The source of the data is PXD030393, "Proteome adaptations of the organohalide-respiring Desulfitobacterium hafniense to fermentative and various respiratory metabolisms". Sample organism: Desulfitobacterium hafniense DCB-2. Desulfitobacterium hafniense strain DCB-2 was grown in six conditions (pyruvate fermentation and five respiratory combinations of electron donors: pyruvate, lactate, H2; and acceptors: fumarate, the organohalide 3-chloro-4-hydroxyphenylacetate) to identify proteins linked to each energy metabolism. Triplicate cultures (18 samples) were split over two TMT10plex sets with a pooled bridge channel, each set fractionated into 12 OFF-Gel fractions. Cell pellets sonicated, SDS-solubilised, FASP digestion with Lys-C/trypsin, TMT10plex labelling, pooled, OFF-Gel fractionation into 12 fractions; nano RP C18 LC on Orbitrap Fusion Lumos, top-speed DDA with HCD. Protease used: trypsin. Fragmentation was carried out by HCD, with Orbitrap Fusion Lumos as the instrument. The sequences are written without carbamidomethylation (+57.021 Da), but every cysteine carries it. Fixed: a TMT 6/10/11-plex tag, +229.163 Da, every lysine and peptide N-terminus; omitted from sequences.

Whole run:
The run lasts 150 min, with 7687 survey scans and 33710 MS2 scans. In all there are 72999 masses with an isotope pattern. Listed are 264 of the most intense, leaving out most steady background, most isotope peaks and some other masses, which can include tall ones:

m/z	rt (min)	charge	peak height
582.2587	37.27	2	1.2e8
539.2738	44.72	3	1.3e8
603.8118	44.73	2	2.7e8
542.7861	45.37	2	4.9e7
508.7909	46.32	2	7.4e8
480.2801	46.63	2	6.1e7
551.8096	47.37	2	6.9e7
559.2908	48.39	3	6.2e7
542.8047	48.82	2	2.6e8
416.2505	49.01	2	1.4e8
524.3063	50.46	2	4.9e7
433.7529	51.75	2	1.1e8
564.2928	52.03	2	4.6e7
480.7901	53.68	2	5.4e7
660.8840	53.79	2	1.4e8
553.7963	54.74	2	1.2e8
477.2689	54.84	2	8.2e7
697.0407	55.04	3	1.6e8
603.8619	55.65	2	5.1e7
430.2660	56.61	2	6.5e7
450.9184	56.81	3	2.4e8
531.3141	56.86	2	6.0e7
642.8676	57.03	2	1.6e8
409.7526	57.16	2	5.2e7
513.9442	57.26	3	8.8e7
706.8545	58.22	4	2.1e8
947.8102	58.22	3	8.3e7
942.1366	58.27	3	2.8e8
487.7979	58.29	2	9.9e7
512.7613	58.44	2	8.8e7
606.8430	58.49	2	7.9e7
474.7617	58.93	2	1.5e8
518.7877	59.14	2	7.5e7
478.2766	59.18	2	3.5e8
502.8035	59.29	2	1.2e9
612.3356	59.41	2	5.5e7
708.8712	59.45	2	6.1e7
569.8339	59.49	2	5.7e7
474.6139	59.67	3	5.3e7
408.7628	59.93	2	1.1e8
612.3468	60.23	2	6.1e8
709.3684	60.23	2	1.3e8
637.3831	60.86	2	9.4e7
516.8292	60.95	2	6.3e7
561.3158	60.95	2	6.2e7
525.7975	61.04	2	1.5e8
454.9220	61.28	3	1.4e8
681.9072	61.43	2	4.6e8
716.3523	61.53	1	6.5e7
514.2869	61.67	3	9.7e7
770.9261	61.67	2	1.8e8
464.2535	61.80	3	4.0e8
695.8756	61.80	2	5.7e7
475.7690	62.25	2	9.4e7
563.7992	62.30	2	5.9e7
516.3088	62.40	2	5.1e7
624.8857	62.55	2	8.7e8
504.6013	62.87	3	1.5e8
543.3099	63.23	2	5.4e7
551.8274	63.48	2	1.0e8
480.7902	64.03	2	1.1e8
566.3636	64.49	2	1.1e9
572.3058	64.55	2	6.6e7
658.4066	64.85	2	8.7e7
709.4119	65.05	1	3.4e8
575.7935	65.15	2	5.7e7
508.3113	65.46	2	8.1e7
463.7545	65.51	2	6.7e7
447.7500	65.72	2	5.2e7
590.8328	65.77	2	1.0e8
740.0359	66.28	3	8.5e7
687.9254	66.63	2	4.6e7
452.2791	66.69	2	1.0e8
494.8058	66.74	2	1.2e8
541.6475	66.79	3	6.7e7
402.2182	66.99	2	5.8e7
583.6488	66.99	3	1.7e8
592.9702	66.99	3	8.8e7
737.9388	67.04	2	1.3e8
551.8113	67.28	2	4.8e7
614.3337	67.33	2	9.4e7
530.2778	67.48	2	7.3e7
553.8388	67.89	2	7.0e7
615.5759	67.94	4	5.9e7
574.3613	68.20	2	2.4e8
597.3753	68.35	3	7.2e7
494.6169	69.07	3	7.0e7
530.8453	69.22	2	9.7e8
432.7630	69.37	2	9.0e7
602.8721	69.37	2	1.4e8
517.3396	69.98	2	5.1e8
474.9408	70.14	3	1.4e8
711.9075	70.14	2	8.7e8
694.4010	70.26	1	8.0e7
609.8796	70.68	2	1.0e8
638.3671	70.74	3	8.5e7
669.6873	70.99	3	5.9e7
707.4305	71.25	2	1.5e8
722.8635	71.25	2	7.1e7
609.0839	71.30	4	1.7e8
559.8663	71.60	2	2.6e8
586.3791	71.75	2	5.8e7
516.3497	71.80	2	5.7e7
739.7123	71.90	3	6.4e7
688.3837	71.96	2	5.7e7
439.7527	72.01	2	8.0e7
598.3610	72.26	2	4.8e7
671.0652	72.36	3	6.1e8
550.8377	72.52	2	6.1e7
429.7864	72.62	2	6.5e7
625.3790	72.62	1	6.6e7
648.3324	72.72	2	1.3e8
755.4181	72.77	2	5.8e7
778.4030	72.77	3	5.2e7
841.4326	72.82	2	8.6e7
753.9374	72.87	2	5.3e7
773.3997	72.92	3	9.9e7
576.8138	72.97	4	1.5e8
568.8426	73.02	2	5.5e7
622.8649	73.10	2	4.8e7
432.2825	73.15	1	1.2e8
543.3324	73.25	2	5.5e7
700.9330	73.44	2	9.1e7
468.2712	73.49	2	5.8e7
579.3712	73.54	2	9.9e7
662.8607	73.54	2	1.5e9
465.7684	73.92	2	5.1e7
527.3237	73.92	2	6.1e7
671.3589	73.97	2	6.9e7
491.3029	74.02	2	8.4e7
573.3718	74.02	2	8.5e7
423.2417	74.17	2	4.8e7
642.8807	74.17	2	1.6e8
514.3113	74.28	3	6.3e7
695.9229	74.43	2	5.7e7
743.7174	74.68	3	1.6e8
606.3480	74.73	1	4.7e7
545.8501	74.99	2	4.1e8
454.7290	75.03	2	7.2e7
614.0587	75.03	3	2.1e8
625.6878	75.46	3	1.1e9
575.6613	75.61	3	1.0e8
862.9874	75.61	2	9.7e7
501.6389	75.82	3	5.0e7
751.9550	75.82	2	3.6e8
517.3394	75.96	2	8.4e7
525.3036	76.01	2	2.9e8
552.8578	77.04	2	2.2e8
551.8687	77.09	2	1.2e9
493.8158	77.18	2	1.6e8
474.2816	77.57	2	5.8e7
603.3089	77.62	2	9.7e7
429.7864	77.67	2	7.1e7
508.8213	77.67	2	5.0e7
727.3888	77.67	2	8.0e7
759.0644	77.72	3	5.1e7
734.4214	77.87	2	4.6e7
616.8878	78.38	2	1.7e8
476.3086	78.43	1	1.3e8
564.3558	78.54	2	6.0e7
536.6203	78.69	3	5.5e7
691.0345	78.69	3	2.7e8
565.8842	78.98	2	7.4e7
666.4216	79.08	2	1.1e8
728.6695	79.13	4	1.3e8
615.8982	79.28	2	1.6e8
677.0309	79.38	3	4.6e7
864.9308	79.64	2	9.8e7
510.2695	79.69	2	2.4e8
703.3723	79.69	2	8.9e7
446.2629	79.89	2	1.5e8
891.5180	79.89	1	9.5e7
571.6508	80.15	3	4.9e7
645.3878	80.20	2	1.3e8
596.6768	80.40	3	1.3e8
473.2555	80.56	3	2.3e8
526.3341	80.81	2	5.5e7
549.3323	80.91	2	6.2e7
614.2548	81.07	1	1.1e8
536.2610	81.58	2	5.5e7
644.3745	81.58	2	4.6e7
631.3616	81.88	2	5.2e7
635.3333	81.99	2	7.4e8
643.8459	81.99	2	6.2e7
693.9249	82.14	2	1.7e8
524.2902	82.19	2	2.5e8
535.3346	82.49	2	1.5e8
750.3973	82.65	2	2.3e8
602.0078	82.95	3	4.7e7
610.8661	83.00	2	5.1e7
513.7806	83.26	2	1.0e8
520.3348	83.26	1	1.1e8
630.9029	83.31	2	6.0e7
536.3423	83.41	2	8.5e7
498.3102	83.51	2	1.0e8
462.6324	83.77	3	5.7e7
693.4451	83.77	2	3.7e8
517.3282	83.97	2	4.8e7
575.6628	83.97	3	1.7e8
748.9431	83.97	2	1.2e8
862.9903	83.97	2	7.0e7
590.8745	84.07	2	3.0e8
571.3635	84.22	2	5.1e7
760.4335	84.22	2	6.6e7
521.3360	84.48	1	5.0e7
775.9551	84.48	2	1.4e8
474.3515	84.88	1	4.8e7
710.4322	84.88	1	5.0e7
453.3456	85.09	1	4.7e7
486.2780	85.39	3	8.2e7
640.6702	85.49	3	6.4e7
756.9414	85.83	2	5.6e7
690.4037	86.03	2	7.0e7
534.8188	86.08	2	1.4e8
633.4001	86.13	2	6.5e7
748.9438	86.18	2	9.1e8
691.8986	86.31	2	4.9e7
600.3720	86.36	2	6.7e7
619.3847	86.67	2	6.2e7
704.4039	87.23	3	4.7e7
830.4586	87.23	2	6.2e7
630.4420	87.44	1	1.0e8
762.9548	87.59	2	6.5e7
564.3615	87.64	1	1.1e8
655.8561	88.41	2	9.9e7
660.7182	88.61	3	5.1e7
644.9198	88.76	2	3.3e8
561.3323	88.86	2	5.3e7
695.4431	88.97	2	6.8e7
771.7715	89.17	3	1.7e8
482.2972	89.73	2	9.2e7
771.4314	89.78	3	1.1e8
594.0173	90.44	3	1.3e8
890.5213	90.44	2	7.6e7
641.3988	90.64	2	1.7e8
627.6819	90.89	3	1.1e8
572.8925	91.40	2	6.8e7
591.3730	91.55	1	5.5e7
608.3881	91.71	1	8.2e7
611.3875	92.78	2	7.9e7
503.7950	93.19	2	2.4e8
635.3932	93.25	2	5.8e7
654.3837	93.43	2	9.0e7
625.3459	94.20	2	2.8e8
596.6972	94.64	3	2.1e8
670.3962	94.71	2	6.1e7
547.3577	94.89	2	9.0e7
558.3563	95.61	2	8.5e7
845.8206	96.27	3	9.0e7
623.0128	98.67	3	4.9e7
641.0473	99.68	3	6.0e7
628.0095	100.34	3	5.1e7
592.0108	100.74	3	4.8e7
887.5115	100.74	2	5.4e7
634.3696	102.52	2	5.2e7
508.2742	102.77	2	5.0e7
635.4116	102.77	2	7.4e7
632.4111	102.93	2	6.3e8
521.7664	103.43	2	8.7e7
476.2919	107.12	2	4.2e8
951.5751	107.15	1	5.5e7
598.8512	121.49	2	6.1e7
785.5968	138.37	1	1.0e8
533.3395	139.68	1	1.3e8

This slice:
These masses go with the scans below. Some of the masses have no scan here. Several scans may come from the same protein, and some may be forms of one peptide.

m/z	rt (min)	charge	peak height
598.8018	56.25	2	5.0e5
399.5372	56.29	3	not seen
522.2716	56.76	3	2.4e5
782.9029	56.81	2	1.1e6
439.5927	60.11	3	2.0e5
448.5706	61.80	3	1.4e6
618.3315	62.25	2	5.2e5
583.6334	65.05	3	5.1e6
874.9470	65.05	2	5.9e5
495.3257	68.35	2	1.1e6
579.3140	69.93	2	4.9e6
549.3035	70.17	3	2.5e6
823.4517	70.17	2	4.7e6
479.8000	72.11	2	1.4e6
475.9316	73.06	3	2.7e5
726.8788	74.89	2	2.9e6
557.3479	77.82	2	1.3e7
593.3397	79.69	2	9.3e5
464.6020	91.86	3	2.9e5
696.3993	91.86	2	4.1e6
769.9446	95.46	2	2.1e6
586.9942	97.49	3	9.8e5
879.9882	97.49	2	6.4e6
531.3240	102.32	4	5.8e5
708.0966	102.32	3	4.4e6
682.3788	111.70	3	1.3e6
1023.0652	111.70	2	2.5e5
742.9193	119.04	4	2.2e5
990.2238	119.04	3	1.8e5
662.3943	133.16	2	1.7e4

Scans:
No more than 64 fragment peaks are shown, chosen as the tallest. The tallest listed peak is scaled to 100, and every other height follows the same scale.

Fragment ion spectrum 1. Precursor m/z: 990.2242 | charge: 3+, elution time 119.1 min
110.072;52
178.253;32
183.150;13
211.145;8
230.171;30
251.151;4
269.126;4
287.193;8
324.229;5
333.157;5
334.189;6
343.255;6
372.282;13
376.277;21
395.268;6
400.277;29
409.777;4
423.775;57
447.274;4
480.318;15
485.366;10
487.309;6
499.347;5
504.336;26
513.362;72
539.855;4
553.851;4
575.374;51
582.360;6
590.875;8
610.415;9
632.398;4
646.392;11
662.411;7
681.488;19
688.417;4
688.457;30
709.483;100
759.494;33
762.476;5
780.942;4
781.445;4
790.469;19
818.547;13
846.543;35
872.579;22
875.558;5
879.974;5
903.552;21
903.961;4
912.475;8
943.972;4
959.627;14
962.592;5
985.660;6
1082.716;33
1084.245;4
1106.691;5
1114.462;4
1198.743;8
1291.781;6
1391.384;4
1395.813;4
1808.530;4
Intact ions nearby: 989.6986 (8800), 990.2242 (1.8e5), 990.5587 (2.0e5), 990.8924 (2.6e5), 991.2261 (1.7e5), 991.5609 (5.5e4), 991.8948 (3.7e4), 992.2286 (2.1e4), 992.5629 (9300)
Peak labels: y1 +K = 376.277; y2 +Q = 504.336; y3 +A = 575.374; y4 +L = 688.457; y5 +A = 759.494; y6 +L = 872.579; y7 +I = 985.660; y8 +P = 1082.716; b1 +G = 287.193; b2 +I = 400.277; b3 +I = 513.362; b4 +P = 610.415; b5 +V = 709.483; b6 +H = 846.543; b6^2 = 423.775; b7 +I = 959.627; b7^2 = 480.318; b8 +F = 1106.691; b8^2 = 553.851; b9^2 +G = 582.360; b10 +Q = 1291.781; b10^2 = 646.392; b15^2 = 943.972; y2-17 = 487.309; y11-64 = 1395.813; a2 = 372.282; a3 = 485.366; a5 = 681.488; a6 = 818.547; internal-IP-28 = 183.150; internal-IP = 211.145; internal-HI = 251.151; internal-IIP = 324.229; internal-FGQ = 333.157; internal-PVH = 334.189; internal-PILA = 395.268; internal-IPVH = 447.274; Imm-H = 110.072; cleaved tag = 230.171
Likeliest peptide: GIIPVHIFGQM[Oxidation]ADM[Oxidation]DPILALAQK - 0.99
Protein: Glutamine--scyllo-inositol transaminase (Dhaf_4493, B8FWJ6)

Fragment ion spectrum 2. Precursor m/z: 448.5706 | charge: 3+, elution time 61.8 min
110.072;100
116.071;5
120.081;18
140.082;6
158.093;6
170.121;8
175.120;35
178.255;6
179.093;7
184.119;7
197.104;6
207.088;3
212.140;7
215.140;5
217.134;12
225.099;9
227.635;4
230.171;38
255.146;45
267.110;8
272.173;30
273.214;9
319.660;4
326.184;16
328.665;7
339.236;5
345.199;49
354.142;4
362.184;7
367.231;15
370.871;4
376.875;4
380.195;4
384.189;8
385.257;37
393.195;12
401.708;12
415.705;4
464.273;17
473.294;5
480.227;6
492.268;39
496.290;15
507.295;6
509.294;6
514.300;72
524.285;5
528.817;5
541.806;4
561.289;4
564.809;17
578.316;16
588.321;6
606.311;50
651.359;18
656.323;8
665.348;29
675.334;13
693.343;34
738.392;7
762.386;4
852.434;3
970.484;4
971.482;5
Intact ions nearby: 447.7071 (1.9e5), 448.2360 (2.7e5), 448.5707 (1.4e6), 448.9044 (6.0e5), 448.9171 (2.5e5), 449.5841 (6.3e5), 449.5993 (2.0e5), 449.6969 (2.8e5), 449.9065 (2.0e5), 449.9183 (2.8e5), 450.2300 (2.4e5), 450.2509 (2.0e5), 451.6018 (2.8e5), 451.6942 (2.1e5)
Peak labels: y1 +R = 175.120; y2 +P = 272.173; y3 +L = 385.257; y4 +E = 514.300; y5 +H = 651.359; y5^2 = 326.184; y6 +S = 738.392; y7 +N = 852.434; b1 +D = 345.199; b2 +F = 492.268; b3 +N = 606.311; b4 +S = 693.343; b5^2 +H = 415.705; b6^2 +E = 480.227; y1-17 = 158.093; y2-17 = 255.146; y4-18 = 496.290; b4-18 = 675.334; a2 = 464.273; a3 = 578.316; a4 = 665.348; internal-SH-28 = 197.104; internal-SH-18 = 207.088; internal-SH = 225.099; internal-HE = 267.110; internal-SHE = 354.142; internal-HEL-18 = 362.184; internal-HEL = 380.195; Imm-H = 110.072; Imm-F = 120.081; cleaved tag = 230.171
Likeliest peptide: DFNSHELPR - 0.99
Protein: GTP 3',8-cyclase (moaA, B8FNT1)

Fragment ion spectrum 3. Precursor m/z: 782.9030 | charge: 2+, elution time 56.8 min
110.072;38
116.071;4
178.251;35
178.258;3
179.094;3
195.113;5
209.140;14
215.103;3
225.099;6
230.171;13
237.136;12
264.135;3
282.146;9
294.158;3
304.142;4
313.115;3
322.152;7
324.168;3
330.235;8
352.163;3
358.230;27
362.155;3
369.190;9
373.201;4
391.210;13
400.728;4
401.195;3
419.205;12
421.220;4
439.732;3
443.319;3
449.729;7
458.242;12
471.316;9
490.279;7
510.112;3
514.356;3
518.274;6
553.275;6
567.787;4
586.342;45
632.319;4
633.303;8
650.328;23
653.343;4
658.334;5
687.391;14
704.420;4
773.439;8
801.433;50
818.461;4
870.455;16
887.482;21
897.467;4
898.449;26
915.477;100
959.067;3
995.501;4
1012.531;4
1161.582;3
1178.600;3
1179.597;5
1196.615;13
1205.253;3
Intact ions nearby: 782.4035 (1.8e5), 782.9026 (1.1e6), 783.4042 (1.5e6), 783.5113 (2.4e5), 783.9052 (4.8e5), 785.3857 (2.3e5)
Peak labels: y3 +HVN = 369.190; y5 +PS = 553.275; y6 +P = 650.328; b1 +Q = 358.230; b2 +L = 471.316; b3 +D = 586.342; b4 +T = 687.391; b5 +N = 801.433; b6 +N = 915.477; b7 +P = 1012.531; b9 +PS = 1196.615; y2-17 = 215.103; y3-17 = 352.163; y6-18 = 632.319; y6-17 = 633.303; b6-18 = 897.467; b6-17 = 898.449; b7-17 = 995.501; b9-18 = 1178.600; b9-17 = 1179.597; b10-18^2 = 658.334; a1 = 330.235; a2 = 443.319; a5 = 773.439; a6 = 887.482; internal-PP = 195.113; internal-HV-28 = 209.140; internal-SH = 225.099; internal-HV = 237.136; internal-PPS-18 = 264.135; internal-PPS = 282.146; internal-PSH-18 = 304.142; internal-PSH = 322.152; internal-SHV = 324.168; internal-PPSH = 419.205; internal-PSHV = 421.220; internal-PPSHV = 518.274; Imm-H = 110.072; cleaved tag = 230.171
Likeliest peptide: QLDTNNPPSHVN - 0.99
Protein: 4Fe-4S ferredoxin iron-sulfur binding domain protein (Dhaf_3470, B8FQ27)

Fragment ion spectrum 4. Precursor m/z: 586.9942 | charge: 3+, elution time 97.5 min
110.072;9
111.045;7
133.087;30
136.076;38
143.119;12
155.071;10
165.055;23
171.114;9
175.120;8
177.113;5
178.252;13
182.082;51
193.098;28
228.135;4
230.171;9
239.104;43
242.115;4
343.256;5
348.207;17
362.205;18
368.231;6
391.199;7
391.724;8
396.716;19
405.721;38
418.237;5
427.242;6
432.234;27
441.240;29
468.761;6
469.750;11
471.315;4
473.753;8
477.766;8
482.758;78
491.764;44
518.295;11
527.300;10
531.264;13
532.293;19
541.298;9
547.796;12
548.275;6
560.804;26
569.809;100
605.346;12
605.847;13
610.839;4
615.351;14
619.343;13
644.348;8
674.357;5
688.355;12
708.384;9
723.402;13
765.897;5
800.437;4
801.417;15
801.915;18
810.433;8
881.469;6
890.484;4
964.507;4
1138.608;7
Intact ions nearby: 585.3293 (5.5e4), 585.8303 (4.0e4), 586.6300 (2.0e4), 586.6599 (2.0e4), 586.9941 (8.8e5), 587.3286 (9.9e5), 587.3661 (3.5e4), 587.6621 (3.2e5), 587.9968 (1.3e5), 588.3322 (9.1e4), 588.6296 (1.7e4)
Peak labels: y1 +Y = 182.082; y2 +G = 239.104; b1 +L = 343.256; b2 +Q = 471.315; b4 +DH = 723.402; b4^2 = 362.205; b5 +S = 810.433; b5^2 = 405.721; b6 +A = 881.469; b6^2 = 441.240; b7^2 +T = 491.764; b8^2 +V = 541.298; b9 +G = 1138.608; b9^2 = 569.809; b10^2 +V = 619.343; y4-18 = 391.199; b5-18^2 = 396.716; b6-18^2 = 432.234; b7-18 = 964.507; b7-18^2 = 482.758; b8-18^2 = 532.293; b9-18^2 = 560.804; internal-IG-28 = 143.119; internal-IG = 171.114; internal-GLG = 228.135; Imm-H = 110.072; Imm-Y = 136.076; cleaved tag = 230.171
Likeliest peptide: LQDHSATVGVIGLGY - 0.99
Protein: Nucleotide sugar dehydrogenase (Dhaf_4504, B8FWK7)

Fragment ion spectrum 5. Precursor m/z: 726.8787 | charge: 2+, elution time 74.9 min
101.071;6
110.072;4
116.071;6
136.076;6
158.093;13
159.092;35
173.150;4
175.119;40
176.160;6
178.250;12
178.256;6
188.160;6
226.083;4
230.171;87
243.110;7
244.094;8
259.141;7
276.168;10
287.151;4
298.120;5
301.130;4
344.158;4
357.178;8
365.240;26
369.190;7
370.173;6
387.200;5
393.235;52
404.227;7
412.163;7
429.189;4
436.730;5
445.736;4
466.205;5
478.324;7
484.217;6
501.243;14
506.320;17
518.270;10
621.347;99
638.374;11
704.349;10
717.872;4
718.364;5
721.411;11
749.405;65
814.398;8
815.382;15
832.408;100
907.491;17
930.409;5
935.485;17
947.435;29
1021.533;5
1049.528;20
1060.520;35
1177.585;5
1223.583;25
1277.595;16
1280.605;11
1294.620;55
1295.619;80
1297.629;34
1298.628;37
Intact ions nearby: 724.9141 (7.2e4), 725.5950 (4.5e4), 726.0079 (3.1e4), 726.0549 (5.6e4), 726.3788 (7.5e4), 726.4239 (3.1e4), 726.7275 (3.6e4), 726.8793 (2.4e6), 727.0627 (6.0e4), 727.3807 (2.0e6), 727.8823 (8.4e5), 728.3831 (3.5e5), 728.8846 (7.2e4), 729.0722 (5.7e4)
Peak labels: y1 +R = 175.119; y2 +T = 276.168; y3 +Q = 404.227; y4 +N = 518.270; y5 +W = 704.349; y6 +Q = 832.408; y7 +D = 947.435; y8 +I = 1060.520; b1 +Y = 393.235; b2 +I = 506.320; b3 +D = 621.347; b4 +Q = 749.405; b5 +W = 935.485; b6 +N = 1049.528; b7 +Q = 1177.585; y1-17 = 158.093; y2-17 = 259.141; y3-17 = 387.200; y4-17 = 501.243; y6-18 = 814.398; y6-17 = 815.382; y7-17 = 930.409; a1 = 365.240; a2 = 478.324; a4 = 721.411; a5 = 907.491; a6 = 1021.533; p-18^2 = 717.872; p-17^2 = 718.364; internal-NQ = 243.110; internal-DQ = 244.094; internal-WN = 301.130; internal-NQT = 344.158; internal-IDQ = 357.178; internal-QWN = 429.189; Imm-Q = 101.071; Imm-Y = 136.076; Imm-W = 159.092; cleaved tag = 230.171
Likeliest peptide: YIDQWNQTR - 0.99
Protein: Glutamine--scyllo-inositol transaminase (Dhaf_4493, B8FWJ6)

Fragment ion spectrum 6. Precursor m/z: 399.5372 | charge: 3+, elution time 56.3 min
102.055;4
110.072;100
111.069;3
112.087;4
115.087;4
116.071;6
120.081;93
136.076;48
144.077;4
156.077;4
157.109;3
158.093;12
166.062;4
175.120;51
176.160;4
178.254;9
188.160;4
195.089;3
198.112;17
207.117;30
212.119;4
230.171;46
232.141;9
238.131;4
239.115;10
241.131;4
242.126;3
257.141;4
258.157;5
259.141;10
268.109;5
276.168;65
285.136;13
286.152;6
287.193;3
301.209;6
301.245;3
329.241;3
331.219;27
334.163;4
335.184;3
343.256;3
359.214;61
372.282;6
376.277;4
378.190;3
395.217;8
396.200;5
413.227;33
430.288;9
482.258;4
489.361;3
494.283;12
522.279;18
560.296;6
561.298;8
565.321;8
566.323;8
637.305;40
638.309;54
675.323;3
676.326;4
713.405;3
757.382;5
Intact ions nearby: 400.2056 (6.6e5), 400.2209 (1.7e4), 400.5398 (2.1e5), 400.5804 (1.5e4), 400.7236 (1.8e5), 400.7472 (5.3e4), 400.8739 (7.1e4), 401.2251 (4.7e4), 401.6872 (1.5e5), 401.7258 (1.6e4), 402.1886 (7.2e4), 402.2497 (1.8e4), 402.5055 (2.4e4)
Peak labels: y1 +R = 175.120; y2 +T = 276.168; y3 +H = 413.227; y3^2 = 207.117; y4 +F = 560.296; y5 +D = 675.323; b1 +E = 359.214; b2 +Y = 522.279; b3 +D = 637.305; y1-18 = 157.109; y1-17 = 158.093; y2-18 = 258.157; y2-17 = 259.141; y3-18 = 395.217; y3-17 = 396.200; y3-18^2 = 198.112; a1 = 331.219; a2 = 494.283; internal-HT = 239.115; internal-FH-28 = 257.141; internal-FH = 285.136; Imm-E = 102.055; Imm-H = 110.072; Imm-R-17 = 112.087; Imm-F = 120.081; Imm-Y = 136.076; cleaved tag = 230.171
Likeliest peptide: EYDFHTR - 0.99
Protein: Nucleotide sugar dehydrogenase (Dhaf_4504, B8FWK7)

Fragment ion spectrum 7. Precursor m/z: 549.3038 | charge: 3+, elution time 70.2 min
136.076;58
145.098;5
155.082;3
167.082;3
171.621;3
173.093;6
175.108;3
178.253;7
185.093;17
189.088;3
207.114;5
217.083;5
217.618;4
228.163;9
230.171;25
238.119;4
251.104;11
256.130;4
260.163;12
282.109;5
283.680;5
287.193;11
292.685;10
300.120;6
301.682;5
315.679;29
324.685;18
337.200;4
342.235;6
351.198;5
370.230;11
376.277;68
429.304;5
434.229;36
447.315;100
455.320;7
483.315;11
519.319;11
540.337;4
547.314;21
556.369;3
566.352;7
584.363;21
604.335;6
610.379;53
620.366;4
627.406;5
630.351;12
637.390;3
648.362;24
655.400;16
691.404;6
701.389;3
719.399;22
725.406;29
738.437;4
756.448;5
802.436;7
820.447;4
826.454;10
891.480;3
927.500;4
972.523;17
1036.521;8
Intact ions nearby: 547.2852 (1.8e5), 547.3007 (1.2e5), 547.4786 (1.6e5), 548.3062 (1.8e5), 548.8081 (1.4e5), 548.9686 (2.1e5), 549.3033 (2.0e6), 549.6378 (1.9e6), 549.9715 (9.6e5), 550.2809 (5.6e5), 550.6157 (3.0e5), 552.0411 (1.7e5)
Peak labels: y1 +K = 376.277; y2 +A = 447.315; y3 +Y = 610.379; y4 +D = 725.406; y5 +T = 826.454; y6 +T = 927.500; b1 +G = 287.193; b2 +M[Oxidation] = 434.229; b3 +I = 547.314; b4 +T = 648.362; b5 +A = 719.399; b6 +T = 820.447; b8 +TD = 1036.521; y2-18 = 429.304; b2-64 = 370.230; b3-64 = 483.315; b4-64 = 584.363; b4-18 = 630.351; b5-64 = 655.400; b5-18 = 701.389; b6-64 = 756.448; b6-18 = 802.436; b8-64 = 972.523; a3 = 519.319; a4 = 620.366; a5 = 691.404; internal-TA-28 = 145.098; internal-TA-18 = 155.082; internal-TA = 173.093; internal-TD-28 = 189.088; internal-TD = 217.083; Imm-Y = 136.076; cleaved tag = 230.171
Likeliest peptide: GM[Oxidation]ITATTDYAK - 0.99
Protein: Nucleotide sugar dehydrogenase (Dhaf_4504, B8FWK7)

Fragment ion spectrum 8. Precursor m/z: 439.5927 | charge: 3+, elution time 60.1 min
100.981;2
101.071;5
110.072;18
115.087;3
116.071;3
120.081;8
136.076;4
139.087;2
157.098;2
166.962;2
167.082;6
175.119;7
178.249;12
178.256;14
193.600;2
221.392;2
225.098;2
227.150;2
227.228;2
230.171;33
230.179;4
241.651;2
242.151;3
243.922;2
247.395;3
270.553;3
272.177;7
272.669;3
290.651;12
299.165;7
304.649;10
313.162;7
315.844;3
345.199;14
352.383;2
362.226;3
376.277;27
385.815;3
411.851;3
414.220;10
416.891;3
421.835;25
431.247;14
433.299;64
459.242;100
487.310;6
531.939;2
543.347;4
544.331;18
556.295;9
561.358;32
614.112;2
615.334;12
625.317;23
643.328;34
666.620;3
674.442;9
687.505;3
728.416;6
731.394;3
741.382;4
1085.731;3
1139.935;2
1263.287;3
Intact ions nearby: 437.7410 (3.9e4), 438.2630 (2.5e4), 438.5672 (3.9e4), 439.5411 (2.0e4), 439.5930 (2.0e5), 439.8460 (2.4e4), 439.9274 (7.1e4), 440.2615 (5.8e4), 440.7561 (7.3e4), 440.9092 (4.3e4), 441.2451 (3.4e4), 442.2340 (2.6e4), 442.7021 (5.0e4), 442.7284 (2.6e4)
Peak labels: y1 +K = 376.277; y2 +G = 433.299; y3 +Q = 561.358; y4 +L = 674.442; b1 +D = 345.199; b2 +N = 459.242; b3 +P = 556.295; b4 +S = 643.328; y3-18 = 543.347; y3-17 = 544.331; y3-17^2 = 272.669; b4-18 = 625.317; a2 = 431.247; a4 = 615.334; internal-LQ = 242.151; Imm-Q = 101.071; cleaved tag = 230.171
Likeliest peptide: DNPSLQGK - 0.99
Protein: Aminotransferase class I and II (Dhaf_2948, B8FYP8)

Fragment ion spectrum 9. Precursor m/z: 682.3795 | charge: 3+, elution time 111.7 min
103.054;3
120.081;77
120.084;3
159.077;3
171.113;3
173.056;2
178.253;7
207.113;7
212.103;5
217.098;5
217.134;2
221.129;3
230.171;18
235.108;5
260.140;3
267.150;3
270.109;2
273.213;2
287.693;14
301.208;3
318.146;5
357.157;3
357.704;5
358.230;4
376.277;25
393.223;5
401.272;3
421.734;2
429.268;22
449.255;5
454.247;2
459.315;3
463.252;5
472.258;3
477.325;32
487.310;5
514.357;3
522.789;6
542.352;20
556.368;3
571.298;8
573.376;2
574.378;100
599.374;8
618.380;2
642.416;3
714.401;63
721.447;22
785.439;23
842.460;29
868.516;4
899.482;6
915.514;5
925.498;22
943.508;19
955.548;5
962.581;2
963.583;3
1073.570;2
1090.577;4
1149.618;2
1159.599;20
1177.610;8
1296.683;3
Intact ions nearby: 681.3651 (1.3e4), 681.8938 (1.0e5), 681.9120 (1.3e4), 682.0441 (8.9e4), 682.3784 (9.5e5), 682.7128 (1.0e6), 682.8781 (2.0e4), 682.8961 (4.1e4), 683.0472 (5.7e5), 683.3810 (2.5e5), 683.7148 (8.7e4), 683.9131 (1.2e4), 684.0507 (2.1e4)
Peak labels: y1 +K = 376.277; y2 +T = 477.325; y3 +P = 574.378; y3^2 = 287.693; y4 +F = 721.447; y5 +F = 868.516; y6 +S = 955.548; b1 +A = 301.208; b2 +G = 358.230; b3 +A = 429.268; b4 +L = 542.352; b5 +G = 599.374; b6 +D = 714.401; b7 +A = 785.439; b8 +G = 842.460; b9 +T = 943.508; b10 +F = 1090.577; b11 +S = 1177.610; y2-18 = 459.315; y3-18 = 556.368; b9-18 = 925.498; b11-18 = 1159.599; a1 = 273.213; a3 = 401.272; a4 = 514.357; a9 = 915.514; a11 = 1149.618; internal-GT = 159.077; internal-LG = 171.113; internal-GD = 173.056; internal-FS-28 = 207.113; internal-FS-18 = 217.098; internal-FS = 235.108; Imm-F = 120.081; cleaved tag = 230.171
Likeliest peptide: AGALGDAGTFSFFPTK - 0.99
Protein: Glutamine--scyllo-inositol transaminase (Dhaf_4493, B8FWJ6)

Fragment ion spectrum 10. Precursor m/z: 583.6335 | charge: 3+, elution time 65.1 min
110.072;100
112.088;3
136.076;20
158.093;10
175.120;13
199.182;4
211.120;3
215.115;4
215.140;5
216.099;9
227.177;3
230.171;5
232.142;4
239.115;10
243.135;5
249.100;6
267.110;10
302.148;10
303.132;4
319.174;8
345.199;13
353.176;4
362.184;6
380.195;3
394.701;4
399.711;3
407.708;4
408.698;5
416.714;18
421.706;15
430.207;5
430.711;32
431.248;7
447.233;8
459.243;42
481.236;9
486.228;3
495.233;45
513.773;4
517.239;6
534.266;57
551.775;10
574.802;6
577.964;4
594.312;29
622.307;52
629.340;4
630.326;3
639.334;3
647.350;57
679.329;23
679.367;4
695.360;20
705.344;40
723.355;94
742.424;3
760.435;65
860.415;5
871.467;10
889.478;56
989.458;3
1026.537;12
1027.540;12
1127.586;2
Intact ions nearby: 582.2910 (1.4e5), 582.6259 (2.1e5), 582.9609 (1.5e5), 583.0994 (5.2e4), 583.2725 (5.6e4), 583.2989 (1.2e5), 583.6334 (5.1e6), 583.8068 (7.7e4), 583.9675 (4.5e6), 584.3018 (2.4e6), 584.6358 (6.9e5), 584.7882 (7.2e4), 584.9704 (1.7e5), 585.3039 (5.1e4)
Peak labels: y1 +R = 175.120; y2 +G = 232.142; y3 +S = 319.174; y4 +Q = 447.233; y5 +S = 534.266; y6 +I = 647.350; y7 +L = 760.435; y8 +E = 889.478; y9 +H = 1026.537; y9^2 = 513.773; y10 +T = 1127.586; b1 +D = 345.199; b2 +N = 459.243; b3 +Y = 622.307; b4 +T = 723.355; b5 +H = 860.415; b5^2 = 430.711; b6 +E = 989.458; b6^2 = 495.233; b7^2 +L = 551.775; y1-17 = 158.093; y2-17 = 215.115; y3-17 = 302.148; y4-17 = 430.207; y5-17 = 517.239; y6-18 = 629.340; y6-17 = 630.326; y7-18 = 742.424; y8-18 = 871.467; b4-18 = 705.344; b5-18^2 = 421.706; b6-18^2 = 486.228; a2 = 431.248; a3 = 594.312; a4 = 695.360; p-17^3 = 577.964; internal-LI-28 = 199.182; internal-TH-28 = 211.120; internal-EL-28 = 215.140; internal-SQ = 216.099; internal-LI = 227.177; internal-TH = 239.115; internal-EL = 243.135; internal-HE-18 = 249.100; internal-HE = 267.110; internal-SQS = 303.132; internal-HEL-18 = 362.184; internal-HEL = 380.195; Imm-H = 110.072; Imm-R-17 = 112.088; Imm-Y = 136.076; cleaved tag = 230.171; y9 13C = 1027.540
Likeliest peptide: DNYTHELISQSGR - 0.99
Protein: Flavin reductase domain protein FMN-binding (Dhaf_2394, B8FTI9)

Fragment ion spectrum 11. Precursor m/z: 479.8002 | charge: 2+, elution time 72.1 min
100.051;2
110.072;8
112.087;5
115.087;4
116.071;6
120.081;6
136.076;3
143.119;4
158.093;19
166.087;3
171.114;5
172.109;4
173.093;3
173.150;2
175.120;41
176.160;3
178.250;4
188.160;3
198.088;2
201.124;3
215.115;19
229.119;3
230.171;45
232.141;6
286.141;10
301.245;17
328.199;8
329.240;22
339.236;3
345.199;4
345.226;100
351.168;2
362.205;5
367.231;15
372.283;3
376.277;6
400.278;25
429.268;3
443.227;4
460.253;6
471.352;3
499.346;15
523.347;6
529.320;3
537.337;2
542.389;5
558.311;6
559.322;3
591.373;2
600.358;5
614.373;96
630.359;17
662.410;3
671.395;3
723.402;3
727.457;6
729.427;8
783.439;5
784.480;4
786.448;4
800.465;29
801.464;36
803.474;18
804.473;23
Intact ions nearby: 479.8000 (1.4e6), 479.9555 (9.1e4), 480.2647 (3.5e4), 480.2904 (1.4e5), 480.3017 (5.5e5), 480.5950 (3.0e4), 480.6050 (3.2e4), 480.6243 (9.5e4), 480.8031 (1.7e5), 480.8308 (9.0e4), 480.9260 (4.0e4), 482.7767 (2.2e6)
Peak labels: y1 +R = 175.120; y2 +G = 232.141; y3 +L = 345.226; y4 +D = 460.253; y5 +V = 559.322; y6 +A = 630.359; b1 +V = 329.240; b2 +A = 400.278; b3 +V = 499.346; b4 +D = 614.373; b5 +L = 727.457; b6 +G = 784.480; y1-17 = 158.093; y2-17 = 215.115; y3-17 = 328.199; y4-17 = 443.227; a1 = 301.245; a2 = 372.283; a3 = 471.352; internal-AV-28 = 143.119; internal-AV = 171.114; internal-DL-28 = 201.124; internal-DL = 229.119; internal-AVD = 286.141; Imm-R-17 = 112.087; cleaved tag = 230.171
Likeliest peptide: VAVDLGR - 0.99
Protein: cysteine-S-conjugate beta-lyase (Dhaf_4223, B8FUG0)

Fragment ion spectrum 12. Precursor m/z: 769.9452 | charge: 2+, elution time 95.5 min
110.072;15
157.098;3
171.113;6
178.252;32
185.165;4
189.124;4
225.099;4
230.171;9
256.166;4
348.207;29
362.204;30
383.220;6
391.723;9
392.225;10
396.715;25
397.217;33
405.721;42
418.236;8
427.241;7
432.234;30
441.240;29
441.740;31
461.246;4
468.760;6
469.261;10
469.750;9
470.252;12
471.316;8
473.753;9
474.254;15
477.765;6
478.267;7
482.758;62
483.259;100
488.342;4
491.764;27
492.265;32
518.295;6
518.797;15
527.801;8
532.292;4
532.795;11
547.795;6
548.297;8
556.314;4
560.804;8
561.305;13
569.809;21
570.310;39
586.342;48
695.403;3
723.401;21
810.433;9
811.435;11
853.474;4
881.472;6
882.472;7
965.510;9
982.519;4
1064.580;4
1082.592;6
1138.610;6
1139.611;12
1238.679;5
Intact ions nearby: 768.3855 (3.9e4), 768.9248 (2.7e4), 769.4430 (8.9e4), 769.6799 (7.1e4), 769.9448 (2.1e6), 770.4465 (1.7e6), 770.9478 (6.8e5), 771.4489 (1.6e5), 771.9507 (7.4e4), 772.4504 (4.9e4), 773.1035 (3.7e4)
Relative to scan 4, this peptide measures about 220.08 Da lighter. Recurring here: that scan's b2, b4, b5, b6, b6^2, b7^2, b9 and b9^2.
Peak labels: y2 +GL = 189.124; b2 +LQ = 471.316; b3 +D = 586.342; b4 +H = 723.401; b5 +S = 810.433; b6 +A = 881.472; b6^2 = 441.240; b7 +T = 982.519; b7^2 = 491.764; b9 +VG = 1138.610; b9^2 = 569.809; y2-18 = 171.113; b6-18^2 = 432.234; b7-18^2 = 482.758; b8-18^2 = 532.292; b9-18^2 = 560.804; a4 = 695.403; a6 = 853.474; internal-VGV = 256.166; Imm-H = 110.072; cleaved tag = 230.171; b6^2 13C = 441.740; b7^2 13C = 492.265; b6 13C = 882.472
Likeliest peptide: LQDHSATVGVIGL - 0.99
Protein: Nucleotide sugar dehydrogenase (Dhaf_4504, B8FWK7)

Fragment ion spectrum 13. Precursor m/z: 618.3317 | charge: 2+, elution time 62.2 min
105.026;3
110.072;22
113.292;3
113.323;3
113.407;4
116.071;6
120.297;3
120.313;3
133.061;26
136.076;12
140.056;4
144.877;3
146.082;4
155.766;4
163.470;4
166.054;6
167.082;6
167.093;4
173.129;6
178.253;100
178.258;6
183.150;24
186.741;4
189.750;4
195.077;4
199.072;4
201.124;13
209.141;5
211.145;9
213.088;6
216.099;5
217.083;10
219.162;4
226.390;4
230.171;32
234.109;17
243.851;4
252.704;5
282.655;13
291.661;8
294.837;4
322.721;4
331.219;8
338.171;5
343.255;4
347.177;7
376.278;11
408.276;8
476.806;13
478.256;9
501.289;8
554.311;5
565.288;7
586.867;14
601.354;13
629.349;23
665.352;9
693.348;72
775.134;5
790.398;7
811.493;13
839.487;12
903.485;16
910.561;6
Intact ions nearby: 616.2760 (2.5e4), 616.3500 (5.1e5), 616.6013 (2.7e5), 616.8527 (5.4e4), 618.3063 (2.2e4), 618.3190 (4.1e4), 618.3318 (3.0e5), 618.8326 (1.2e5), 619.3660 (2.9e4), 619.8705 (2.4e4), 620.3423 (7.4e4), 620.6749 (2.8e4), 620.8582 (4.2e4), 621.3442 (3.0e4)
Peak labels: y1 +N = 133.061; y2 +T = 234.109; b1 +T = 331.219; b2 +M[Oxidation] = 478.256; b3 +S = 565.288; b4 +Q = 693.348; b5 +P = 790.398; b6 +I = 903.485; y2-18 = 216.099; y2-17 = 217.083; b3-64 = 501.289; b4-64 = 629.349; b6-64 = 839.487; a4 = 665.352; cleaved tag = 230.171
Likeliest peptide: TM[Oxidation]SQPIVTN - 0.99
Protein: Aminotransferase class I and II (Dhaf_2948, B8FYP8)

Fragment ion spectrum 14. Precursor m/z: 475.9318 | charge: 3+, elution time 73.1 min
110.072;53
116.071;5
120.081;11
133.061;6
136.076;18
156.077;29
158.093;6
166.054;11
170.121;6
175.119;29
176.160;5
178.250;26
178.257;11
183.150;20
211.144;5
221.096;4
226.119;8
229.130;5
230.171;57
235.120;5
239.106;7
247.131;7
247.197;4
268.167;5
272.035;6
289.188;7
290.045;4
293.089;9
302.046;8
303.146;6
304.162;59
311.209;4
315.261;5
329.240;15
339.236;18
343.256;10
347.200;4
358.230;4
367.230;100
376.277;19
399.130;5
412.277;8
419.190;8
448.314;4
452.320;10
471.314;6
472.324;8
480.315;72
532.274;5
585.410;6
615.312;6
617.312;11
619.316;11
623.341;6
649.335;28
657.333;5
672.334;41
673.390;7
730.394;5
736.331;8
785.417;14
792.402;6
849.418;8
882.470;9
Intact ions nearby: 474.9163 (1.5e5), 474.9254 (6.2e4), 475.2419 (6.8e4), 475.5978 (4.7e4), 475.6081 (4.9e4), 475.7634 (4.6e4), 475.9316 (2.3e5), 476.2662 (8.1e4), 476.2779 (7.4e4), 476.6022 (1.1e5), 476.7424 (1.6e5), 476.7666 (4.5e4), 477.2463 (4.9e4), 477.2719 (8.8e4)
Peak labels: y1 +R = 175.119; y2 +E = 304.162; y3 +D = 419.190; y4 +L = 532.274; y6 +GM[Oxidation] = 736.331; y7 +L = 849.418; b1 +H = 367.230; b2 +I = 480.315; b3^2 +P = 289.188; y1-17 = 158.093; y5-64 = 615.312; y6-64 = 672.334; y7-64 = 785.417; y8-64 = 882.470; a1 = 339.236; a2 = 452.320; internal-IP-28 = 183.150; internal-IP = 211.144; internal-PLG = 268.167; Imm-H = 110.072; cleaved tag = 230.171
Likeliest peptide: HIPLGM[Oxidation]LDER - 0.99
Protein: cysteine-S-conjugate beta-lyase (Dhaf_4223, B8FUG0)

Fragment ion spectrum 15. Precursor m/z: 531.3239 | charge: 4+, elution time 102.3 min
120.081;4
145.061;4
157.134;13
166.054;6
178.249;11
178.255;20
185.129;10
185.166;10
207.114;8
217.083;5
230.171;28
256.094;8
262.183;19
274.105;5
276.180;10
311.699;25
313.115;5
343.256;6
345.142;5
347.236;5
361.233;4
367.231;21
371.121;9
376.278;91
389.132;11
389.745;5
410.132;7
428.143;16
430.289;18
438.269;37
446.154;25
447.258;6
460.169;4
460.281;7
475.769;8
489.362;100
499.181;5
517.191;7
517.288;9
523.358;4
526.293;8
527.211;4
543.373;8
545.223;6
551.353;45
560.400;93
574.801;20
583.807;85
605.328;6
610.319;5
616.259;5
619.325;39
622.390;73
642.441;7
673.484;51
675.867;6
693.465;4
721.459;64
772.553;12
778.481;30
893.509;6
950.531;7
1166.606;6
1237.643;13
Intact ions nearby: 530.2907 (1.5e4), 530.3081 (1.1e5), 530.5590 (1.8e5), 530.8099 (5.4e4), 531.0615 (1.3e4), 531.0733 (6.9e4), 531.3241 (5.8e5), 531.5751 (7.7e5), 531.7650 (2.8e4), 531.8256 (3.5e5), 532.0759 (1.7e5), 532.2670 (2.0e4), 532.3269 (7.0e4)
Peak labels: y1 +K = 376.278; y2 +L = 489.362; y3 +A = 560.400; y4 +I = 673.484; y5 +V = 772.553; b1 +H = 367.231; b2 +A = 438.269; b3 +I = 551.353; b3^2 = 276.180; b4 +A = 622.390; b4^2 = 311.699; b5 +V = 721.459; b5^2 = 361.233; b6 +G = 778.481; b6^2 = 389.745; b7 +N[Deamidated] = 893.509; b7^2 = 447.258; b8 +G = 950.531; b8^2 = 475.769; b9^2 +T = 526.293; b10 +D = 1166.606; b10^2 = 583.807; b11 +A = 1237.643; b11^2 = 619.325; b12^2 +L = 675.867; y3-17 = 543.373; b9-18^2 = 517.288; b10-18^2 = 574.801; b11-18^2 = 610.319; a3 = 523.358; a5 = 693.465; internal-AI-28 = 157.134; internal-AI = 185.129; internal-TD = 217.083; internal-N[Deamidated]GT-18 = 256.094; internal-N[Deamidated]GT = 274.105; internal-GTDA = 345.142; internal-N[Deamidated]GTD = 389.132; cleaved tag = 230.171
Likeliest peptide: HAIAVGN[Deamidated]GTDALVIALK - 0.99
Protein: Glutamine--scyllo-inositol transaminase (Dhaf_4493, B8FWJ6)

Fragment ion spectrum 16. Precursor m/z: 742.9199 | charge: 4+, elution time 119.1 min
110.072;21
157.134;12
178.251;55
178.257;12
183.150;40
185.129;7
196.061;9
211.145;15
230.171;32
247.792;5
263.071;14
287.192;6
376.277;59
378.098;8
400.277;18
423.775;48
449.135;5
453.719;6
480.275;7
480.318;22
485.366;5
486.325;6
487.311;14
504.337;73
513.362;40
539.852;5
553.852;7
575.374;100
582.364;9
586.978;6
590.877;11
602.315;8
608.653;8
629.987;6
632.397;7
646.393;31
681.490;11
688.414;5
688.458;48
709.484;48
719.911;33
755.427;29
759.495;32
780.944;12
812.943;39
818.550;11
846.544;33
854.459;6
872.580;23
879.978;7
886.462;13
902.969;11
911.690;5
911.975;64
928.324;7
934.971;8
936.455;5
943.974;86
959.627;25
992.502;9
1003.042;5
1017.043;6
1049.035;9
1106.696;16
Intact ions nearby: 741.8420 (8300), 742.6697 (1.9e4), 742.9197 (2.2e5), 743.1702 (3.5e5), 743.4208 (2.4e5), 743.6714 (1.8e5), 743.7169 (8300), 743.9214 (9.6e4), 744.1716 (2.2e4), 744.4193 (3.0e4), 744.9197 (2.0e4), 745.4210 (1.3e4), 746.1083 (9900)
Same neutral mass as scan 1, in a different charge state and at about the same time. Shared peaks include scan 1's b10^2, b15^2, y1, y2, y3, y4, y5 and y6.
Peak labels: y1 +K = 376.277; y2 +Q = 504.337; y3 +A = 575.374; y4 +L = 688.458; y5 +A = 759.495; y6 +L = 872.580; b1 +G = 287.192; b2 +I = 400.277; b3 +I = 513.362; b5 +PV = 709.484; b6 +H = 846.544; b6^2 = 423.775; b7 +I = 959.627; b7^2 = 480.318; b8 +F = 1106.696; b8^2 = 553.852; b9^2 +G = 582.364; b10^2 +Q = 646.393; b11^2 +M[Oxidation] = 719.911; b12^2 +A = 755.427; b13^2 +D = 812.943; b14^2 +M[Oxidation] = 886.462; b15^2 +D = 943.974; b16^2 +P = 992.502; b17^2 +I = 1049.035; y2-18 = 486.325; y2-17 = 487.311; b15-18^2 = 934.971; a3 = 485.366; a5 = 681.490; a6 = 818.550; internal-LA-28 = 157.134; internal-IP-28 = 183.150; internal-LA = 185.129; internal-IP = 211.145; internal-DM[Oxidation] = 263.071; internal-DM[Oxidation]D = 378.098; internal-ADM[Oxidation]D = 449.135; Imm-H = 110.072; cleaved tag = 230.171
Likeliest peptide: GIIPVHIFGQM[Oxidation]ADM[Oxidation]DPILALAQK - 0.99
Protein: Glutamine--scyllo-inositol transaminase (Dhaf_4493, B8FWJ6)

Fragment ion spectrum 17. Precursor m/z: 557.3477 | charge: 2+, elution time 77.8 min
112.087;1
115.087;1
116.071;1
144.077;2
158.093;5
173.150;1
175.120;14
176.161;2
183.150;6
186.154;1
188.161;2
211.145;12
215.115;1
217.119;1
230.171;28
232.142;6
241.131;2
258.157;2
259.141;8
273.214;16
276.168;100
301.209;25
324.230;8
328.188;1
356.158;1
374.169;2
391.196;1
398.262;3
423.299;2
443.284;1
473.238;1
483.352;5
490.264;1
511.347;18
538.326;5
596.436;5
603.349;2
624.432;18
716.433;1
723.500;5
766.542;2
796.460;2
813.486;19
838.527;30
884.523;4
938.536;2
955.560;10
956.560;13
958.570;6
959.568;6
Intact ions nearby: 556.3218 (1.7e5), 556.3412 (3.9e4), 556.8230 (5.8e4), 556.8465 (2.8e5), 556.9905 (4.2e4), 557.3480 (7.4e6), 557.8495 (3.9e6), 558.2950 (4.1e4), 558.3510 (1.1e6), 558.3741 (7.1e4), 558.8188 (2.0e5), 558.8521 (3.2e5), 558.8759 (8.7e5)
Peak labels: y1 +R = 175.120; y2 +T = 276.168; y3 +D = 391.196; y4 +V = 490.264; y5 +I = 603.349; y6 +L = 716.433; y7 +P = 813.486; b1 +A = 301.209; b2 +P = 398.262; b3 +L = 511.347; b4 +I = 624.432; b5 +V = 723.500; b6 +D = 838.527; y1-17 = 158.093; y2-18 = 258.157; y2-17 = 259.141; y3-17 = 374.169; y4-17 = 473.238; y7-17 = 796.460; a1 = 273.214; a3 = 483.352; a4 = 596.436; internal-PL-28 = 183.150; internal-PL = 211.145; internal-PLI = 324.230; internal-IVD = 328.188; internal-PLIV = 423.299; internal-PLIVD = 538.326; Imm-R-17 = 112.087; cleaved tag = 230.171
Likeliest peptide: APLIVDTR - 0.99
Protein: Nucleotide sugar dehydrogenase (Dhaf_4504, B8FWK7)

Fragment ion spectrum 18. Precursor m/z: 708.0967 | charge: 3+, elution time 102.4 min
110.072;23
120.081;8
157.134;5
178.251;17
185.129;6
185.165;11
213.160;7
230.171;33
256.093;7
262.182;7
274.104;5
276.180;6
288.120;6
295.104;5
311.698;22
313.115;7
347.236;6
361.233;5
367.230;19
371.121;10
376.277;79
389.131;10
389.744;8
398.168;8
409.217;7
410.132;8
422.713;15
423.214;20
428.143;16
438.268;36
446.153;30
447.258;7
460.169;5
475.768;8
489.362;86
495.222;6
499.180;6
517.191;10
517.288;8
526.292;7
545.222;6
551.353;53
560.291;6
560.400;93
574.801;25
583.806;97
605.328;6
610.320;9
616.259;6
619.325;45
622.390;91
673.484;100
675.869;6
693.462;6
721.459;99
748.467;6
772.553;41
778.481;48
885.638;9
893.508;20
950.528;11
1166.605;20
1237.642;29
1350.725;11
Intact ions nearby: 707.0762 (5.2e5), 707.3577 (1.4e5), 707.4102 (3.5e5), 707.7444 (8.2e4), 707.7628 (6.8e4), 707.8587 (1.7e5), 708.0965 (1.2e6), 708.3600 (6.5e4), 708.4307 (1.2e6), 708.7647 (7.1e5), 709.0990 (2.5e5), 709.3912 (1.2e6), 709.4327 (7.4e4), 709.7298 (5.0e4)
The same neutral mass as scan 15, at another charge and at about the same time. Recurring here: that scan's b11, b11^2, b12^2, y1, y2, y3, y4 and y5.
Peak labels: y1 +K = 376.277; y2 +L = 489.362; y3 +A = 560.400; y4 +I = 673.484; y5 +V = 772.553; y6 +L = 885.638; b1 +H = 367.230; b2 +A = 438.268; b3 +I = 551.353; b3^2 = 276.180; b4 +A = 622.390; b4^2 = 311.698; b5 +V = 721.459; b5^2 = 361.233; b6 +G = 778.481; b6^2 = 389.744; b7 +N[Deamidated] = 893.508; b7^2 = 447.258; b8 +G = 950.528; b8^2 = 475.768; b9^2 +T = 526.292; b10 +D = 1166.605; b10^2 = 583.806; b11 +A = 1237.642; b11^2 = 619.325; b12 +L = 1350.725; b12^2 = 675.869; b9-18^2 = 517.288; b10-18^2 = 574.801; b11-18^2 = 610.320; a5 = 693.462; internal-AI-28 = 157.134; internal-AI = 185.129; internal-LV-28 = 185.165; internal-LV = 213.160; internal-N[Deamidated]GT-18 = 256.093; internal-N[Deamidated]GT = 274.104; internal-TDA = 288.120; internal-N[Deamidated]GTD = 389.131; Imm-H = 110.072; cleaved tag = 230.171
Likeliest peptide: HAIAVGN[Deamidated]GTDALVIALK - 0.99
Protein: Glutamine--scyllo-inositol transaminase (Dhaf_4493, B8FWJ6)

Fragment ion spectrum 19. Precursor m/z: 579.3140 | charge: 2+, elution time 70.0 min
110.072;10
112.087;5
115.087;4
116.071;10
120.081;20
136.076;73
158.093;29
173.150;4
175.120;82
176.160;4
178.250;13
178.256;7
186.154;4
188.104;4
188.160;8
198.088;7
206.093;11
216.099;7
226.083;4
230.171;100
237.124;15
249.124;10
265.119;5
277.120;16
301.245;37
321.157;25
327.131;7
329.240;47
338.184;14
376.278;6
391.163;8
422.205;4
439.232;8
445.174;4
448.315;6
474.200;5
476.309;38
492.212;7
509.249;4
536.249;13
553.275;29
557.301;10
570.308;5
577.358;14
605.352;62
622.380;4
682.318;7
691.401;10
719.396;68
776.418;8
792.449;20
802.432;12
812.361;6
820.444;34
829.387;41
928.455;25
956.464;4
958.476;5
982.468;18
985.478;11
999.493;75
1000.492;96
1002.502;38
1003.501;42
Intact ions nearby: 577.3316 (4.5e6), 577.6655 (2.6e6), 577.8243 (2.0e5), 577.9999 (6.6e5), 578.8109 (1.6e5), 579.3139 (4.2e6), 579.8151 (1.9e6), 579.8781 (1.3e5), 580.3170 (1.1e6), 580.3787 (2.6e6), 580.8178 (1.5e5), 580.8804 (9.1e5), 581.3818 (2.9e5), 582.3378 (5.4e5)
Peak labels: y1 +R = 175.120; y2 +Y = 338.184; y3 +T = 439.232; y4 +N = 553.275; y5 +E = 682.318; y6 +F = 829.387; b1 +V = 329.240; b2 +F = 476.309; b3 +E = 605.352; b4 +N = 719.396; b5 +T = 820.444; y1-17 = 158.093; y2-17 = 321.157; y3-17 = 422.205; y4-17 = 536.249; y6-17 = 812.361; b5-18 = 802.432; a1 = 301.245; a2 = 448.315; a3 = 577.358; a4 = 691.401; a5 = 792.449; p-18^2 = 570.308; internal-NT-28 = 188.104; internal-NT-18 = 198.088; internal-NT = 216.099; internal-TY-28 = 237.124; internal-FE-28 = 249.124; internal-TY = 265.119; internal-FE = 277.120; internal-FEN = 391.163; internal-FENT = 492.212; Imm-R-17 = 112.087; Imm-F = 120.081; Imm-Y = 136.076; cleaved tag = 230.171
Likeliest peptide: VFENTYR - 0.99
Protein: Nucleotide sugar dehydrogenase (Dhaf_4504, B8FWK7)

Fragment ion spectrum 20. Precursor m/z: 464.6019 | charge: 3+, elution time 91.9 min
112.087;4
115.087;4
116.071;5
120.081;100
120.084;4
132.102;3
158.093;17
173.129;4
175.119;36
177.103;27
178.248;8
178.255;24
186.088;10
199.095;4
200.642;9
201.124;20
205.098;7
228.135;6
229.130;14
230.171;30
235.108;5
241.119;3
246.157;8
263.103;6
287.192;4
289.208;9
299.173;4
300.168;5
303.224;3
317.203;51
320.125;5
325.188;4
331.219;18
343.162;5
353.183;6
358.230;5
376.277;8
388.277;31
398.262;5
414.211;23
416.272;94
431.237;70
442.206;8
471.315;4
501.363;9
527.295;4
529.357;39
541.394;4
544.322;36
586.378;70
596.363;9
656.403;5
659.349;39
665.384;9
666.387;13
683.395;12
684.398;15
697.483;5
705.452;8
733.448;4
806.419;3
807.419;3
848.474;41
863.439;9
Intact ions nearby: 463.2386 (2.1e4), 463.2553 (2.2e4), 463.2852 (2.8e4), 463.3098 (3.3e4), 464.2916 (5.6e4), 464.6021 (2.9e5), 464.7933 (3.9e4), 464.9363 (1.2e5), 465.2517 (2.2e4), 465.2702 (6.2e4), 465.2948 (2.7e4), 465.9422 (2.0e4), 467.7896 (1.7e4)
Peak labels: y1 +R = 175.119; y2 +A = 246.157; y4 +NA = 431.237; y5 +I = 544.322; y6 +D = 659.349; y7 +F = 806.419; y8 +G = 863.439; b1 +S = 317.203; b2 +V = 416.272; b3 +I = 529.357; b4 +G = 586.378; b5 +F = 733.448; b6 +D = 848.474; y1-17 = 158.093; y2-17 = 229.130; y3-17 = 300.168; y4-17 = 414.211; y5-17 = 527.295; b2-18 = 398.262; a1 = 289.208; a2 = 388.277; a3 = 501.363; a5 = 705.452; internal-GF-28 = 177.103; internal-NA = 186.088; internal-GF = 205.098; internal-IN = 228.135; internal-FD-28 = 235.108; internal-FD = 263.103; internal-INA = 299.173; internal-GFD = 320.125; internal-DIN = 343.162; Imm-R-17 = 112.087; Imm-F = 120.081; cleaved tag = 230.171; y7 13C = 807.419
Likeliest peptide: SVIGFDINAAR - 0.99
Protein: Nucleotide sugar dehydrogenase (Dhaf_4504, B8FWK7)

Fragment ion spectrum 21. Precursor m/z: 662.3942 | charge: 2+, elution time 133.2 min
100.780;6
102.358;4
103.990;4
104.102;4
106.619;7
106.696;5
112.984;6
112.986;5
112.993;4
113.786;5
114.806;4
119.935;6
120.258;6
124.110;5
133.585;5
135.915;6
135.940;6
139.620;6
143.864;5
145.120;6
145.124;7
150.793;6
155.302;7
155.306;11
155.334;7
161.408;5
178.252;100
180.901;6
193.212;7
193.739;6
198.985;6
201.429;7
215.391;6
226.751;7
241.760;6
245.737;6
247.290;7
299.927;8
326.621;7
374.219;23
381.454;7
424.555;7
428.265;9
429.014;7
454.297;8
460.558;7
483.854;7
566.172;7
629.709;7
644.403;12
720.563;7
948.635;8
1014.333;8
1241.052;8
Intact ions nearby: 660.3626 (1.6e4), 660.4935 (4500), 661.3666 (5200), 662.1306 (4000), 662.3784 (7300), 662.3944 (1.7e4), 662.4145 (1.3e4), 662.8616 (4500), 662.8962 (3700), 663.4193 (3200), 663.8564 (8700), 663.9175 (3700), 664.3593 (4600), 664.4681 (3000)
Peak labels: nothing assigned
Likeliest peptide: no peptide assigned

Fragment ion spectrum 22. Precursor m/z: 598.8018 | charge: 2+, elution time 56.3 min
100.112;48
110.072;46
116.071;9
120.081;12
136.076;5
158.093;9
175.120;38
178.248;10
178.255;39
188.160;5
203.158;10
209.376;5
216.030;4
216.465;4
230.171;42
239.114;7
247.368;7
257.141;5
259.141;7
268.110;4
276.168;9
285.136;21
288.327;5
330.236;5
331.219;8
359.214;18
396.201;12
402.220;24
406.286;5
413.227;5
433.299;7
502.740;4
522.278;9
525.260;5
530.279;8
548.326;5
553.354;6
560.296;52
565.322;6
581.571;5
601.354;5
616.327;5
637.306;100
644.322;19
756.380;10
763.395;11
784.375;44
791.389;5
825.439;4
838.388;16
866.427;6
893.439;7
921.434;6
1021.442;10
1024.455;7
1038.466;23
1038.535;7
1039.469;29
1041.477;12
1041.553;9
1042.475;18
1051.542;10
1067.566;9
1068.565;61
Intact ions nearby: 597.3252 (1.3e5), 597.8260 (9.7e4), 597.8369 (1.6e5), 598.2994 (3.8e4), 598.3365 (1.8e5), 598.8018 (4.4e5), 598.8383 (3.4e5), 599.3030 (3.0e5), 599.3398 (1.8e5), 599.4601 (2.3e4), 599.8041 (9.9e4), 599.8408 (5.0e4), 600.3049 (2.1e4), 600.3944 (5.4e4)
The same neutral mass as scan 6, in a different charge state and at about the same time. The peaks in common include that scan's b1, b2, b3, y1, y2, y3 and y4.
Peak labels: y1 +R = 175.120; y2 +T = 276.168; y3 +H = 413.227; y4 +F = 560.296; y6 +YD = 838.388; b1 +E = 359.214; b2 +Y = 522.278; b3 +D = 637.306; b4 +F = 784.375; b5 +H = 921.434; y1-17 = 158.093; y2-17 = 259.141; y3-17 = 396.201; b6-18^2 = 502.740; a1 = 331.219; a4 = 756.380; a5 = 893.439; internal-HT = 239.114; internal-FH-28 = 257.141; internal-FH = 285.136; Imm-H = 110.072; Imm-F = 120.081; Imm-Y = 136.076; cleaved tag = 230.171
Likeliest peptide: EYDFHTR - 0.99
Protein: Nucleotide sugar dehydrogenase (Dhaf_4504, B8FWK7)

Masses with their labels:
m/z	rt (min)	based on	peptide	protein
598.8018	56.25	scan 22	EYDFHTR	Nucleotide sugar dehydrogenase (B8FWK7)
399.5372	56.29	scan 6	EYDFHTR	Nucleotide sugar dehydrogenase (B8FWK7)
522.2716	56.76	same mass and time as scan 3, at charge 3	QLDTNNPPSHVN	4Fe-4S ferredoxin iron-sulfur binding domain protein (B8FQ27)
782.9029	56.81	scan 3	QLDTNNPPSHVN	4Fe-4S ferredoxin iron-sulfur binding domain protein (B8FQ27)
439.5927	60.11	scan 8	DNPSLQGK	Aminotransferase class I and II (B8FYP8)
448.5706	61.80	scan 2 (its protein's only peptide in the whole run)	DFNSHELPR	moaA (rests on one peptide)
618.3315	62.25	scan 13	TM[Oxidation]SQPIVTN	Aminotransferase class I and II (B8FYP8)
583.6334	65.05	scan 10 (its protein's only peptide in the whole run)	DNYTHELISQSGR	Flavin reductase domain protein FMN-binding (B8FTI9) (rests on one peptide)
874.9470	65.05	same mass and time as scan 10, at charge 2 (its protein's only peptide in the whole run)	DNYTHELISQSGR	Flavin reductase domain protein FMN-binding (B8FTI9) (rests on one peptide)
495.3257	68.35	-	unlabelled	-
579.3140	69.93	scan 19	VFENTYR	Nucleotide sugar dehydrogenase (B8FWK7)
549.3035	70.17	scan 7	GM[Oxidation]ITATTDYAK	Nucleotide sugar dehydrogenase (B8FWK7)
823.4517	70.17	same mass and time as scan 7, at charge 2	GM[Oxidation]ITATTDYAK	Nucleotide sugar dehydrogenase (B8FWK7)
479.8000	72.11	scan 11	VAVDLGR	cysteine-S-conjugate beta-lyase (B8FUG0)
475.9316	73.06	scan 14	HIPLGM[Oxidation]LDER	cysteine-S-conjugate beta-lyase (B8FUG0)
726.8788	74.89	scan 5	YIDQWNQTR	Glutamine--scyllo-inositol transaminase (B8FWJ6)
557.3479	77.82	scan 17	APLIVDTR	Nucleotide sugar dehydrogenase (B8FWK7)
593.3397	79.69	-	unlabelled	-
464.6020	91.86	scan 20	SVIGFDINAAR	Nucleotide sugar dehydrogenase (B8FWK7)
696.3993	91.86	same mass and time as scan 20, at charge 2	SVIGFDINAAR	Nucleotide sugar dehydrogenase (B8FWK7)
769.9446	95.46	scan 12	LQDHSATVGVIGL	Nucleotide sugar dehydrogenase (B8FWK7)
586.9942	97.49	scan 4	LQDHSATVGVIGLGY	Nucleotide sugar dehydrogenase (B8FWK7)
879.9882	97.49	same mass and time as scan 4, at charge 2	LQDHSATVGVIGLGY	Nucleotide sugar dehydrogenase (B8FWK7)
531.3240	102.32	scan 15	HAIAVGN[Deamidated]GTDALVIALK	Glutamine--scyllo-inositol transaminase (B8FWJ6)
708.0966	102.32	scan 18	HAIAVGN[Deamidated]GTDALVIALK	Glutamine--scyllo-inositol transaminase (B8FWJ6)
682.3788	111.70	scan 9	AGALGDAGTFSFFPTK	Glutamine--scyllo-inositol transaminase (B8FWJ6)
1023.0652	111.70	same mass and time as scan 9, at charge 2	AGALGDAGTFSFFPTK	Glutamine--scyllo-inositol transaminase (B8FWJ6)
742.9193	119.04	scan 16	GIIPVHIFGQM[Oxidation]ADM[Oxidation]DPILALAQK	Glutamine--scyllo-inositol transaminase (B8FWJ6)
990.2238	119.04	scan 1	GIIPVHIFGQM[Oxidation]ADM[Oxidation]DPILALAQK	Glutamine--scyllo-inositol transaminase (B8FWJ6)
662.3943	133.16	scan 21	unlabelled	-

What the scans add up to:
- Scans 1, 5, 9, 15, 16 and 18: 4 peptides of Glutamine--scyllo-inositol transaminase (Dhaf_4493, B8FWJ6). These scans cover residues 53-69, 127-149, 171-186 and 245-253 of its 370 residues.
- Scans 4, 6, 7, 12, 17, 19, 20 and 22: 7 peptides of Nucleotide sugar dehydrogenase (Dhaf_4504, B8FWK7). These scans cover residues 22-36, 51-61, 87-97, 231-237, 299-305 and 428-435 of its 451 residues.
- Scans 8 and 13: 2 peptides of Aminotransferase class I and II (Dhaf_2948, B8FYP8). These scans cover residues 104-120 of its 429 residues.
- Scans 11 and 14: 2 peptides of cysteine-S-conjugate beta-lyase (Dhaf_4223, B8FUG0). These scans cover residues 220-229 and 356-362 of its 397 residues.